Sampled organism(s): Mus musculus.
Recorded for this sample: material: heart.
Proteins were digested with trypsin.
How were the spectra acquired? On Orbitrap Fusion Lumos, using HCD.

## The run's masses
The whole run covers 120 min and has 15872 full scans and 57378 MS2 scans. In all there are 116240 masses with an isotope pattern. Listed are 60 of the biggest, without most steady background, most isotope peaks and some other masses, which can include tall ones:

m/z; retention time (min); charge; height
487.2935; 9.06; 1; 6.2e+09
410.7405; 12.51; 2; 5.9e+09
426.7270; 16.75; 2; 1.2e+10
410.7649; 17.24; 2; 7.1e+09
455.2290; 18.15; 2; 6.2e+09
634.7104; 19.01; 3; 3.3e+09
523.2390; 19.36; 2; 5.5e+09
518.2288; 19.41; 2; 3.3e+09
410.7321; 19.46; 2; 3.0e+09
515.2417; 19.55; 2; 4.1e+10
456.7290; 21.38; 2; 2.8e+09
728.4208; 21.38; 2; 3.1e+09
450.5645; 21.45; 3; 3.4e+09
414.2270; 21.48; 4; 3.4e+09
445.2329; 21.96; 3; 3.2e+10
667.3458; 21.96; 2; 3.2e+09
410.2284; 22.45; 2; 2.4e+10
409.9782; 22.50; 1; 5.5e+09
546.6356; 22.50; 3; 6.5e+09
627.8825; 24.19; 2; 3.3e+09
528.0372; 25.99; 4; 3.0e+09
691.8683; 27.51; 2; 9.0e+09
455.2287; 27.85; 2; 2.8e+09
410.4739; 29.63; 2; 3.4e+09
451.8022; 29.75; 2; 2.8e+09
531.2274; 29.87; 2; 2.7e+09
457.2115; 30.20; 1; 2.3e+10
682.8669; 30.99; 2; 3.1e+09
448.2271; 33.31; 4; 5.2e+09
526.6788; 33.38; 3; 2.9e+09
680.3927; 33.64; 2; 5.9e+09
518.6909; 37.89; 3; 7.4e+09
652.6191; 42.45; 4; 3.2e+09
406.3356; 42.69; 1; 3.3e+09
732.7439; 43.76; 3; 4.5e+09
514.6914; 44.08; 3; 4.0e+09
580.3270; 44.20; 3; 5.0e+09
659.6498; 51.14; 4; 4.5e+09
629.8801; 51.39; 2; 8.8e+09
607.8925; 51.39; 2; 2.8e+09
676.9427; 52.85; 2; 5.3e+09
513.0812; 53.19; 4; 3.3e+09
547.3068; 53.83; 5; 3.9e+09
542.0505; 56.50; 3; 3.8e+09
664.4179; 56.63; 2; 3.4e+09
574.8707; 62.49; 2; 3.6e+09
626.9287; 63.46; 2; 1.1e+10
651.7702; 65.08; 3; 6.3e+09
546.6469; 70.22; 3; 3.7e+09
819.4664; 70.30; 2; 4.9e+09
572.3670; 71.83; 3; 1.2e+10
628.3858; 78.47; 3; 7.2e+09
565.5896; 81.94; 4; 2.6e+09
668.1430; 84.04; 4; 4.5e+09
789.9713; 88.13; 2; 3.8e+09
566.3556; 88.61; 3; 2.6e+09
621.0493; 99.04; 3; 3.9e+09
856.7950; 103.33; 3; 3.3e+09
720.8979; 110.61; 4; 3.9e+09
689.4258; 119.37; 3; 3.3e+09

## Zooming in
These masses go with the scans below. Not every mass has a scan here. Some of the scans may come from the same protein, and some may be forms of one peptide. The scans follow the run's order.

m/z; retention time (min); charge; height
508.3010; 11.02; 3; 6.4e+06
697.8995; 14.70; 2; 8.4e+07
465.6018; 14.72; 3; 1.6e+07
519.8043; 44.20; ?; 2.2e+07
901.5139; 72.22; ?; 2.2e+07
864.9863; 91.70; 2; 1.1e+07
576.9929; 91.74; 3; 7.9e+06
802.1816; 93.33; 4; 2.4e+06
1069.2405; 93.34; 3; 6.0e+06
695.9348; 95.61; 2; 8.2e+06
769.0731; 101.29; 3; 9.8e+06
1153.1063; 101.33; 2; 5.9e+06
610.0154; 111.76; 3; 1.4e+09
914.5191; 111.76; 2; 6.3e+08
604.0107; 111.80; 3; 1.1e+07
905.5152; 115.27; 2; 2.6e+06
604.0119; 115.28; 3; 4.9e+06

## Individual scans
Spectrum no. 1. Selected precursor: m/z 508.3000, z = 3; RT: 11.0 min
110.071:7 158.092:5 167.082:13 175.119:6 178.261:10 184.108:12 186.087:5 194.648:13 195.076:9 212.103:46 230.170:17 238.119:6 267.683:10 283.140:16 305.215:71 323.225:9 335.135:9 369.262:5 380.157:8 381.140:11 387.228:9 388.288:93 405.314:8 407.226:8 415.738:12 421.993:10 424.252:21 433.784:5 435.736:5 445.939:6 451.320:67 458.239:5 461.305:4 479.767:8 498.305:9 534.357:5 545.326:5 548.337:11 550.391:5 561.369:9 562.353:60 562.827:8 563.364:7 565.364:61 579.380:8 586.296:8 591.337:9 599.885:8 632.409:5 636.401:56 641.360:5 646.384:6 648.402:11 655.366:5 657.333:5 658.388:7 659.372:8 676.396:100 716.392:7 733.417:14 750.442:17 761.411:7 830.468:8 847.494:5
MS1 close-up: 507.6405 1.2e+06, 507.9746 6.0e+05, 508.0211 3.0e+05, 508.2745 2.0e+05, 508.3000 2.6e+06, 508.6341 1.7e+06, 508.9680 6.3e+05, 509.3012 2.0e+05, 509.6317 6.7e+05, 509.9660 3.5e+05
Suggested sequence: (+304.21)-KENPNANK(+304.21) (80%); or K(+304.21)ENPNANK(+304.21) (15%)
The fragments leave the site open.
Source protein: Myosin-6 (Myh6, Q02566)
Interpreted peaks (best match):
int. NA-CO: 158.09
int. NP-CO: 184.11
int. NA: 186.09
int. NP: 212.10
int. PNA: 283.14
intact tag: 305.22
b4(2+): 387.23
a1: 405.31
y5-NH3(2+): 415.74
y5(2+): 424.25
b5-NH3(2+): 435.74
y1: 451.32
b6(2+): 479.77
a2: 534.36
b2-NH3: 545.33
y2-NH3: 548.34
b2: 562.35
y2: 565.36
y3: 636.40
a3: 648.40
b3-H2O: 658.39
b3-NH3: 659.37
b3: 676.40
y4-NH3: 733.42
y4: 750.44
y5-NH3: 830.47
y5: 847.49

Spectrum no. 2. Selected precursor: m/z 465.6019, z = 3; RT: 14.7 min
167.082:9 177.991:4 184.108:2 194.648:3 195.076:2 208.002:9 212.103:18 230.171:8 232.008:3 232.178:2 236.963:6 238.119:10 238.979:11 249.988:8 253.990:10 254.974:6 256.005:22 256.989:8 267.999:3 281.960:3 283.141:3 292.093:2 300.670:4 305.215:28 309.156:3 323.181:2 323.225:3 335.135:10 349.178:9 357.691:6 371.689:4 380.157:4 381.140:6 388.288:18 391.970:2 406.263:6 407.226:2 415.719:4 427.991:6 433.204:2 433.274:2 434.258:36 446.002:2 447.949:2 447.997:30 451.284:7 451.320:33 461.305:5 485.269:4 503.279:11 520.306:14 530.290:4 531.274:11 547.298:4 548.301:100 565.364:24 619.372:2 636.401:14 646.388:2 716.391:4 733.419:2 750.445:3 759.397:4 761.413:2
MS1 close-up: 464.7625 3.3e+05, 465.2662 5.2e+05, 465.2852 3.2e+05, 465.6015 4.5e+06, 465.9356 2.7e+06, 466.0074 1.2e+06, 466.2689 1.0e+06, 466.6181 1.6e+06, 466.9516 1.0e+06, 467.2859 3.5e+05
Suggested sequence: (+304.21)-ENPNANK(+304.21) (99%)
Source protein: Myosin-6 (Myh6, Q02566)
Interpreted peaks:
int. NP-CO: 184.11
int. NP: 212.10
int. PNA: 283.14
intact tag: 305.22
a1: 406.26
b1: 434.26
y1: 451.32
a2: 520.31
b2-H2O: 530.29
b2-NH3: 531.27
b2: 548.30
y2: 565.36
y3-NH3: 619.37
y3: 636.40
y4-NH3: 733.42
y4: 750.45
b4: 759.40

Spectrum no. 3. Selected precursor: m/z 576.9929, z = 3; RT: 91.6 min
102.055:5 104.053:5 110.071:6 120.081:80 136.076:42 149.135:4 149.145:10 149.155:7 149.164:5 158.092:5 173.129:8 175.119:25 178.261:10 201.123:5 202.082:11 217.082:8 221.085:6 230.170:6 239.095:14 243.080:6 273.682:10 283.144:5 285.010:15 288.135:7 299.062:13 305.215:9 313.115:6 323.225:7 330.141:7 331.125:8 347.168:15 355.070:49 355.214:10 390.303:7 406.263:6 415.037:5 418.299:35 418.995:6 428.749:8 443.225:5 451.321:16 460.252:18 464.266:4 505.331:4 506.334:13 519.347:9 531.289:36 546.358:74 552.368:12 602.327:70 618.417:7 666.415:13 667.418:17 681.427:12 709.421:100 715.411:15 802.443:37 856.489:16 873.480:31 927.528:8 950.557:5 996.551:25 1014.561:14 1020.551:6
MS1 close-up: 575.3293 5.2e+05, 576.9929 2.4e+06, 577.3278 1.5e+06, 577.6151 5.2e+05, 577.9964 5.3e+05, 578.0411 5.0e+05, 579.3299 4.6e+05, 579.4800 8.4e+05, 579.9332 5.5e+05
Suggested sequence: (+304.21)-IQYFASIAAIGDR (99%)
Source protein: Myosin-6 (Myh6, Q02566)
Interpreted peaks:
Imm-F: 120.08
Imm-Y: 136.08
y1-NH3: 158.09
int. SI-CO: 173.13
y1: 175.12
int. SI: 201.12
intact tag: 305.22
y3-NH3: 330.14
y3: 347.17
a1: 390.30
b1: 418.30
y4-NH3: 443.23
y4: 460.25
y5: 531.29
b2: 546.36
y6: 602.33
a3: 681.43
b3: 709.42
y7: 715.41
y8: 802.44
b4: 856.49
y9: 873.48
b5: 927.53
b6-H2O: 996.55
b6: 1014.56
y10: 1020.55

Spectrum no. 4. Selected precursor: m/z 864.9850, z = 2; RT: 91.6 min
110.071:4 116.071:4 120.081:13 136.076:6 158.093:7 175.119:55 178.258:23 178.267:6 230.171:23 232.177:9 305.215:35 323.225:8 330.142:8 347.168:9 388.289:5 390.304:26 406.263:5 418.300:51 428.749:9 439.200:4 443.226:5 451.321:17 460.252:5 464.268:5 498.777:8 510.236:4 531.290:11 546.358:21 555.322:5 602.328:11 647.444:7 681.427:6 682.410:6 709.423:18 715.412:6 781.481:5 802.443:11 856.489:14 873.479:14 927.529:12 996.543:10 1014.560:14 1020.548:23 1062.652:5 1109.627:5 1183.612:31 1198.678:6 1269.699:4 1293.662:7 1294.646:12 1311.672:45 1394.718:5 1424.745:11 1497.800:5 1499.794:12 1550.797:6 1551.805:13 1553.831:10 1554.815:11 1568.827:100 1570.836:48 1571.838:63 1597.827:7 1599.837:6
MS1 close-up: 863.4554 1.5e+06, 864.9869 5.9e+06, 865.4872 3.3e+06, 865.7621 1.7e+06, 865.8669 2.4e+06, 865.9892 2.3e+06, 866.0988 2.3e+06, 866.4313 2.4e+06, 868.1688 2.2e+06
The same neutral mass as scan 3, at another charge and at about the same time. The peaks in common include that scan's y3, y4, y5, y6, y7, y8, y9 and y10.
Suggested sequence: (+304.21)-IQYFASIAAIGDR (99%)
Source protein: Myosin-6 (Myh6, Q02566)
Interpreted peaks:
Imm-F: 120.08
Imm-Y: 136.08
y1-NH3: 158.09
y1: 175.12
intact tag: 305.22
y3-NH3: 330.14
y3: 347.17
a1: 390.30
b1: 418.30
int. QYF: 439.20
y4-NH3: 443.23
y4: 460.25
int. QYFA: 510.24
y5: 531.29
b2: 546.36
y6: 602.33
a3: 681.43
b3: 709.42
y7: 715.41
y8: 802.44
b4: 856.49
y9: 873.48
b5: 927.53
b6-H2O: 996.54
b6: 1014.56
y10: 1020.55
b7-H2O: 1109.63
y11: 1183.61
b8: 1198.68
y12-H2O: 1293.66
y12-NH3: 1294.65
y12: 1311.67

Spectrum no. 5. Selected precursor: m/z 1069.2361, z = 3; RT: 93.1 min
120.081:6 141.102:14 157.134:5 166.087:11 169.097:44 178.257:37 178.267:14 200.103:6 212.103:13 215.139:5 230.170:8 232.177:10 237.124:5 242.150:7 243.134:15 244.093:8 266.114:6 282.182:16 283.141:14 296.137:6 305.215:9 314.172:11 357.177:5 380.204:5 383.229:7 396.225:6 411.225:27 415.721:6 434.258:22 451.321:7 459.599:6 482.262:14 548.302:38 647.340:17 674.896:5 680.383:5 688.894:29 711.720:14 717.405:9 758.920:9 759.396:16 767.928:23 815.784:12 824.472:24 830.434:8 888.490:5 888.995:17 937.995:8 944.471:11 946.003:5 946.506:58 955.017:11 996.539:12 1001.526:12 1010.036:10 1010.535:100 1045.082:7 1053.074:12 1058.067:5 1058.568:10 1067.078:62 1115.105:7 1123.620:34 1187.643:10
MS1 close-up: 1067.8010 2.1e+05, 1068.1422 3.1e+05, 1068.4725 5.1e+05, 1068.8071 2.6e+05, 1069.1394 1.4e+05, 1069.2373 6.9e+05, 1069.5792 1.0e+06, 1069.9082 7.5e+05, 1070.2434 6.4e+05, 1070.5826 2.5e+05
Compared with scan 2, the neutral mass is about 1810.90 Da heavier. The peaks in common include that scan's b1, b2 and b4.
Suggested sequence: (+304.21)-ENPNANK(+304.21)GTLEDQIIQANPALEAF (99%)
Source protein: Myosin-6 (Myh6, Q02566)
Interpreted peaks:
Imm-F: 120.08
int. PA-CO: 141.10
y1: 166.09
int. PA: 169.10
int. QA: 200.10
int. NP: 212.10
int. TL: 215.14
y2: 237.12
int. QI: 242.15
int. LE: 243.13
int. DQ: 244.09
int. PAL: 282.18
int. PNA: 283.14
intact tag: 305.22
int. ALE: 314.17
int. DQI: 357.18
int. NPAL: 396.23
int. PALE: 411.23
b1: 434.26
int. PALEA: 482.26
b2: 548.30
y6: 647.34
b7-NH3(2+): 680.38
b7(2+): 688.89
b8(2+): 717.41
b9-H2O(2+): 758.92
b4: 759.40
b9(2+): 767.93
b10(2+): 824.47
b5: 830.43
b11(2+): 889.00
b12-NH3(2+): 938.00
b6: 944.47
b12(2+): 946.51
b13-H2O(2+): 1001.53
b13(2+): 1010.54
b14-H2O(2+): 1058.07
b14-NH3(2+): 1058.57
b14(2+): 1067.08
b15-NH3(2+): 1115.11
b15(2+): 1123.62
b16(2+): 1187.64

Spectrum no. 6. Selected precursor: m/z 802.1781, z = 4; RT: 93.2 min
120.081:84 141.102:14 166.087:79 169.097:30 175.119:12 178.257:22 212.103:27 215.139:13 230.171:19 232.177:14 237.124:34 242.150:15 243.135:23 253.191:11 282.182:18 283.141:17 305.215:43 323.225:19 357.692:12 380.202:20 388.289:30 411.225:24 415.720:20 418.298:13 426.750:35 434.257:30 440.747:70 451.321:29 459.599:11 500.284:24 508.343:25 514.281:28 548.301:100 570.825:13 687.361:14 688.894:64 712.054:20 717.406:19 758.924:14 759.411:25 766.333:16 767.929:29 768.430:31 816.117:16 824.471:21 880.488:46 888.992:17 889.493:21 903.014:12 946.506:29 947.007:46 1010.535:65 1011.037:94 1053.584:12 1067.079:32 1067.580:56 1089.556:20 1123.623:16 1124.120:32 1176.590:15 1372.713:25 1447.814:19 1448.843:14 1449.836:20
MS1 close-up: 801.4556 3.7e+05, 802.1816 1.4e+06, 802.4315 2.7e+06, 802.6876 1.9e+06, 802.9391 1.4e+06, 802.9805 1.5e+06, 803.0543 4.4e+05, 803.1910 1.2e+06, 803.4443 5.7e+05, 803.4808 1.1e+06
Same neutral mass as scan 5, in a different charge state and at about the same time. Recurring here: that scan's b10(2+), b11(2+), b12(2+), b13(2+), b14(2+), b15(2+), y1 and y2.
Suggested sequence: (+304.21)-ENPNANK(+304.21)GTLEDQIIQANPALEAF (99%)
Source protein: Myosin-6 (Myh6, Q02566)
Interpreted peaks:
Imm-F: 120.08
y1: 166.09
y2: 237.12
int. PAL: 282.18
int. PNA: 283.14
intact tag: 305.22
int. PALE: 411.23
b1: 434.26
b2: 548.30
b7(2+): 688.89
b8(2+): 717.41
b9-H2O(2+): 758.92
b9(2+): 767.93
b9(2+) 13C: 768.43
b10(2+): 824.47
b11(2+): 888.99
b11(2+) 13C: 889.49
b12(2+): 946.51
b12(2+) 13C: 947.01
b13(2+): 1010.54
b13(2+) 13C: 1011.04
b14(2+): 1067.08
b14(2+) 13C: 1067.58
b15(2+): 1123.62
b15(2+) 13C: 1124.12

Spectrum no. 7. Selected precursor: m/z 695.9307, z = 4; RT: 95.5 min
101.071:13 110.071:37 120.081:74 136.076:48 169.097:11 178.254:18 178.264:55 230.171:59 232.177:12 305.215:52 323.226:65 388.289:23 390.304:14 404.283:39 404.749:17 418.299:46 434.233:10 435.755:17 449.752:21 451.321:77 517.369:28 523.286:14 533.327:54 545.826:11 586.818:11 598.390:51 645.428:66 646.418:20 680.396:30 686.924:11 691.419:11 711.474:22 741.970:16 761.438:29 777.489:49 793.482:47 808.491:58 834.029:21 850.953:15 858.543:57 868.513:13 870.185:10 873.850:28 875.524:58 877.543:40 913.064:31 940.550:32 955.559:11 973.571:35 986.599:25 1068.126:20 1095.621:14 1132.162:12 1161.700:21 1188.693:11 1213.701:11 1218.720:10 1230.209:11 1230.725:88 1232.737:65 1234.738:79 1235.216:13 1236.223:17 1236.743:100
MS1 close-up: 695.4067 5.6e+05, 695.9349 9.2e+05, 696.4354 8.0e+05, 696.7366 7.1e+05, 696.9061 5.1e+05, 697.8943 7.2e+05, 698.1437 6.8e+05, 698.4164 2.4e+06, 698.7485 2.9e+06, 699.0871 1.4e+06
Suggested sequence: (+304.21)-VIQYFASIAAIGDRSK(+304.21)K(+304.21) selected as M+1 (90%)
Source protein: Myosin-6 (Myh6, Q02566)
Interpreted peaks:
Imm-Q: 101.07
Imm-F: 120.08
Imm-Y: 136.08
intact tag: 305.22
b1: 404.28
y1: 451.32
b2: 517.37
b3: 645.43
precursor-NH3(4+): 691.42
y8(2+): 741.97
y9(2+): 777.49
b4: 808.49
y10(2+): 834.03
y11(2+): 877.54
y12(2+): 913.06
b5: 955.56
y13(2+): 986.60
y14(2+): 1068.13
b7-H2O: 1095.62
y15(2+): 1132.16
y16(2+): 1188.69

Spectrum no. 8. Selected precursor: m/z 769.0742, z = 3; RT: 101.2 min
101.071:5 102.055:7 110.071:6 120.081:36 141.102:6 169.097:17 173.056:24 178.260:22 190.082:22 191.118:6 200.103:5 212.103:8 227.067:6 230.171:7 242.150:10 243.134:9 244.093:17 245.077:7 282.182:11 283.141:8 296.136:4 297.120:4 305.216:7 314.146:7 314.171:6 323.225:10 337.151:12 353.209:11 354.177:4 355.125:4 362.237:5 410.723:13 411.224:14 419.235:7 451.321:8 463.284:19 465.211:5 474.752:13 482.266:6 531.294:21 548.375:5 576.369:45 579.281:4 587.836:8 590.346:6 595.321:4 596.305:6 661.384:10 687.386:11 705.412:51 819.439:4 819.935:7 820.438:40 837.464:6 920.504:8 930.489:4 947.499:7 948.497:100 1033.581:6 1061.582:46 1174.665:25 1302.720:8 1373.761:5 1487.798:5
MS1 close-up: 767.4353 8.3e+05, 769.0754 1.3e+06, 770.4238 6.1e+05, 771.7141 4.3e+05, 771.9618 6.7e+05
Suggested sequence: (+304.21)-GTLEDQIIQANPALEAFGN (99%)
Source protein: Myosin-6 (Myh6, Q02566) (or a close relative)
Interpreted peaks:
Imm-Q: 101.07
Imm-E: 102.06
Imm-F: 120.08
int. PA-CO: 141.10
int. PA: 169.10
y2-NH3: 173.06
y2: 190.08
int. QA: 200.10
int. NP: 212.10
int. ED-H2O: 227.07
int. QI: 242.15
int. LE: 243.13
int. DQ: 244.09
int. ED: 245.08
int. PAL: 282.18
int. ANP: 283.14
intact tag: 305.22
int. QAN: 314.15
int. ALE: 314.17
y3: 337.15
int. ANPA: 354.18
b1: 362.24
int. PALE: 411.22
b2: 463.28
a3: 548.38
b3: 576.37
b4: 705.41
b5: 820.44
a6: 920.50
b6-H2O: 930.49
b6: 948.50
a7: 1033.58
b7: 1061.58
b8: 1174.67
b9: 1302.72
b10: 1373.76
b11: 1487.80

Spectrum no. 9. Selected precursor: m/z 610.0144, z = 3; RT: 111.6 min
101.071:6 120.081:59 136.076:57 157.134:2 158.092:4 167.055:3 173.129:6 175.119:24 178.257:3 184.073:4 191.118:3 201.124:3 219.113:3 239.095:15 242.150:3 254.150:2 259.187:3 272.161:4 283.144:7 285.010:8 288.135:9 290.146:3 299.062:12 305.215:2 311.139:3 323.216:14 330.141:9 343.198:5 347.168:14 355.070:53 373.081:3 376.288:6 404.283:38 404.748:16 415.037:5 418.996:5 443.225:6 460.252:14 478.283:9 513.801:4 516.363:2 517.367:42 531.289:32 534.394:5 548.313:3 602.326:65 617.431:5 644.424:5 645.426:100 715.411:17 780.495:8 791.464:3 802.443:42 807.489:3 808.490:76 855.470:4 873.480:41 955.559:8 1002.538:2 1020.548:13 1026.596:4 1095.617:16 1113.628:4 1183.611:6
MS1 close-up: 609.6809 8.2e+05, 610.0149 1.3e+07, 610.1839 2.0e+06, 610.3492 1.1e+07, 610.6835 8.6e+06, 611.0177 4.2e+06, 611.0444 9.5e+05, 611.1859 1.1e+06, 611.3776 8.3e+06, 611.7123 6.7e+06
Compared with scan 3, the neutral mass is about 99.06 Da heavier. Shared peaks include scan 3's y3, y4, y5, y6, y7, y8, y9 and y10. Moved by the same mass: that scan's b1 to 517.37 (b2 here), b2 to 645.43 (b3 here), b3 to 808.49 (b4 here), b4 to 955.56 (b5 here), b5 to 1026.60 (b6 here).
Suggested sequence: (+304.21)-VIQYFASIAAIGDR (99%)
Source protein: Myosin-6 (Myh6, Q02566)
Interpreted peaks:
Imm-Q: 101.07
Imm-F: 120.08
Imm-Y: 136.08
y1-NH3: 158.09
int. SI-CO: 173.13
y1: 175.12
int. FA-CO: 191.12
int. SI: 201.12
int. FA: 219.11
int. IQ: 242.15
int. ASI-H2O: 254.15
int. ASI: 272.16
int. YF-CO: 283.14
y2: 290.15
intact tag: 305.22
int. YF: 311.14
y3-NH3: 330.14
int. ASIA: 343.20
y3: 347.17
a1: 376.29
b1: 404.28
y4-NH3: 443.23
y4: 460.25
b2: 517.37
y5: 531.29
y6: 602.33
a3: 617.43
b3: 645.43
y7: 715.41
a4: 780.50
b4-NH3: 791.46
y8: 802.44
b4: 808.49
y9-H2O: 855.47
y9: 873.48
b5: 955.56
y10-H2O: 1002.54
y10: 1020.55
b6: 1026.60
b7-H2O: 1095.62
b7: 1113.63
y11: 1183.61

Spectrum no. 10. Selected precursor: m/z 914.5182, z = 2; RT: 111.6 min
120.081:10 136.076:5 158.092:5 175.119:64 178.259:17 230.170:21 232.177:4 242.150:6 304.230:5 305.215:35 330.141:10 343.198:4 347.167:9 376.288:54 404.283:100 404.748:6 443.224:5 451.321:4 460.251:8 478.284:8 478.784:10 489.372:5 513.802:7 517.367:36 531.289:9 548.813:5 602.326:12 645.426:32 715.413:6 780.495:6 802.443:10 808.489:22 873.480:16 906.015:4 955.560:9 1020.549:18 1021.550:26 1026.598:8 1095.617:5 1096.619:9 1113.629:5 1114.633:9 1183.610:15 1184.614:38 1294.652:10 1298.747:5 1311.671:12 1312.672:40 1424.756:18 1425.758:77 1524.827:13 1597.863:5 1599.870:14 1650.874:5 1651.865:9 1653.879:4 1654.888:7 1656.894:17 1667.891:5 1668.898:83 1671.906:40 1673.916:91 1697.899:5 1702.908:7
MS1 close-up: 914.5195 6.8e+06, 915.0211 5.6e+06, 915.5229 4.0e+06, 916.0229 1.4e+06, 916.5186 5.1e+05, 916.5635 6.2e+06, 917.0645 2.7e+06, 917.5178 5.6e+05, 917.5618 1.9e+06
Same neutral mass as scan 9, at another charge and at about the same time. Shared peaks include that scan's y4, y5, y6, y7, y8, y9, y10 and y11.
Suggested sequence: (+304.21)-VIQYFASIAAIGDR (99%)
Source protein: Myosin-6 (Myh6, Q02566)
Interpreted peaks:
Imm-F: 120.08
Imm-Y: 136.08
y1-NH3: 158.09
y1: 175.12
int. IQ: 242.15
intact tag: 305.22
y3-NH3: 330.14
int. ASIA: 343.20
y3: 347.17
a1: 376.29
b1: 404.28
y4-NH3: 443.22
y4: 460.25
a2: 489.37
b2: 517.37
y5: 531.29
y6: 602.33
b3: 645.43
y7: 715.41
a4: 780.50
y8: 802.44
b4: 808.49
y9: 873.48
b5: 955.56
y10: 1020.55
b6: 1026.60
b7-H2O: 1095.62
b7: 1113.63
y11: 1183.61
y12-NH3: 1294.65
y12: 1311.67
y13: 1424.76

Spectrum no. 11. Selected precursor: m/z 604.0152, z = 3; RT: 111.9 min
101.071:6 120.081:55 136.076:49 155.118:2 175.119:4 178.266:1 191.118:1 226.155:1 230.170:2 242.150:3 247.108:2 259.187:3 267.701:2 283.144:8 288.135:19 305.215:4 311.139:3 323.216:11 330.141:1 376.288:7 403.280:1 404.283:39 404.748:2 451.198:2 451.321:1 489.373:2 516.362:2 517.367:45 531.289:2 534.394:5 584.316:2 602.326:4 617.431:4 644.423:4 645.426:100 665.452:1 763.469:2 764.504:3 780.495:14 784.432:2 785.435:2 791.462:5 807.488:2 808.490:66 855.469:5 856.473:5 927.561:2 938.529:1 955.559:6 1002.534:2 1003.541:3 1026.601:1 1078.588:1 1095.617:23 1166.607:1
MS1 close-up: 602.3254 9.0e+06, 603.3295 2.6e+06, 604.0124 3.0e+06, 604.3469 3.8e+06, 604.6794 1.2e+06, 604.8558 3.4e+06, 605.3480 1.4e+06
Relative to scan 9, the neutral mass is about 18.00 Da lighter. Shared peaks include that scan's b2, b3, b4, b5, b6, y1, y5 and y6. Shifted by that mass: that scan's b7 to 1095.62, y8 to 784.43, y9 to 855.47, y10 to 1002.53.
Suggested sequence: (+304.21)-VIQYFAS(-18.01)IAAIGDR (90%)
Source protein: Myosin-6 (Myh6, Q02566)
Interpreted peaks:
Imm-Q: 101.07
Imm-F: 120.08
Imm-Y: 136.08
y1: 175.12
int. IQ: 242.15
int. YF-CO: 283.14
int. FAS(-18.01): 288.14
intact tag: 305.22
int. YF: 311.14
y3-NH3: 330.14
a1: 376.29
b1: 404.28
int. YFAS(-18.01): 451.20
a2: 489.37
b2: 517.37
y5: 531.29
y6-H2O: 584.32
y6: 602.33
a3: 617.43
b3: 645.43
a4: 780.50
y8: 784.43
b4-NH3: 791.46
b4: 808.49
y9: 855.47
y9 13C: 856.47
a5: 927.56
b5-NH3: 938.53
b5: 955.56
y10: 1002.53
b6: 1026.60
b7-NH3: 1078.59
b7: 1095.62

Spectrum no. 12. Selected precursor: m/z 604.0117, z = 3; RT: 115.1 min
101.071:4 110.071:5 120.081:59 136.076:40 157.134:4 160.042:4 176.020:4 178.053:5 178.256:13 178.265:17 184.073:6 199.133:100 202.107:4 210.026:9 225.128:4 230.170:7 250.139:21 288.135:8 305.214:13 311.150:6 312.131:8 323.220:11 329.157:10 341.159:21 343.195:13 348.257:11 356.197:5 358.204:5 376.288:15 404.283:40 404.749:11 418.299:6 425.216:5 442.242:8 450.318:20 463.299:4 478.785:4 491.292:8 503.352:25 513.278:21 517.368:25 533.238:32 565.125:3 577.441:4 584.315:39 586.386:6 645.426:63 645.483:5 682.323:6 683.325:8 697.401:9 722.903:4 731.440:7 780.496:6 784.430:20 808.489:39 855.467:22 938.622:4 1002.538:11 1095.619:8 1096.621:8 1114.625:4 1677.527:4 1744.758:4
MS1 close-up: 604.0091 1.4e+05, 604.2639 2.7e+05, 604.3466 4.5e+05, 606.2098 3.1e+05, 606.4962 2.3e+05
The same precursor as scan 11, but 3 min later. A modification may sit on another residue here, which would move the fragments between the two sites. The peaks in common include that scan's b1, b2, b3, b4, y8, y9 and y10.
Suggested sequence: (+304.21)-VIQYFASIAAIGD(-18.01)R (85%)
Source protein: Myosin-6 (Myh6, Q02566)
Interpreted peaks:
Imm-Q: 101.07
Imm-F: 120.08
Imm-Y: 136.08
intact tag: 305.21
y3-H2O: 311.15
y3-NH3: 312.13
y3: 329.16
int. ASIA: 343.20
a1: 376.29
b1: 404.28
y4-NH3: 425.22
y4: 442.24
y5: 513.28
b2: 517.37
y6: 584.32
b3: 645.43
y7: 697.40
a4: 780.50
y8: 784.43
b4: 808.49
y9: 855.47
y10: 1002.54
b7-H2O: 1095.62
b7-H2O 13C: 1096.62

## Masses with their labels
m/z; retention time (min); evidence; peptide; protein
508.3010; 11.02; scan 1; (+304.21)-KENPNANK(+304.21) (site uncertain); Myh6
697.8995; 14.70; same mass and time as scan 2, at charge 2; (+304.21)-ENPNANK(+304.21); Myh6
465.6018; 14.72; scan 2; (+304.21)-ENPNANK(+304.21); Myh6
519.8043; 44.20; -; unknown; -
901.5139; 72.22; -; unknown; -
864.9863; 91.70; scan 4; (+304.21)-IQYFASIAAIGDR; Myh6
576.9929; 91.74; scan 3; (+304.21)-IQYFASIAAIGDR; Myh6
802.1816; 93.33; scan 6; (+304.21)-ENPNANK(+304.21)GTLEDQIIQANPALEAF; Myh6
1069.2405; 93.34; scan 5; (+304.21)-ENPNANK(+304.21)GTLEDQIIQANPALEAF; Myh6
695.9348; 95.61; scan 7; (+304.21)-VIQYFASIAAIGDRSK(+304.21)K(+304.21) selected as M+1; Myh6
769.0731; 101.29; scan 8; (+304.21)-GTLEDQIIQANPALEAFGN; Myh6 (or a close relative)
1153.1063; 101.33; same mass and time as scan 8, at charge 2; (+304.21)-GTLEDQIIQANPALEAFGN; Myh6 (or a close relative)
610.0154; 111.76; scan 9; (+304.21)-VIQYFASIAAIGDR; Myh6
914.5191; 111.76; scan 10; (+304.21)-VIQYFASIAAIGDR; Myh6
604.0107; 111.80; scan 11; (+304.21)-VIQYFAS(-18.01)IAAIGDR; Myh6
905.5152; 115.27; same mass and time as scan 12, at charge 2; (+304.21)-VIQYFASIAAIGD(-18.01)R; Myh6
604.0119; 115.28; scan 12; (+304.21)-VIQYFASIAAIGD(-18.01)R; Myh6

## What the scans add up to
- Scans 1, 2, 3, 4, 5, 6, 7, 8, 9, 10, 11 and 12: 7 peptides of Myosin-6 (Myh6, Q02566). These scans cover residues 191-233 of its 1938 residues. 1 of the peptides could also come from a close relative.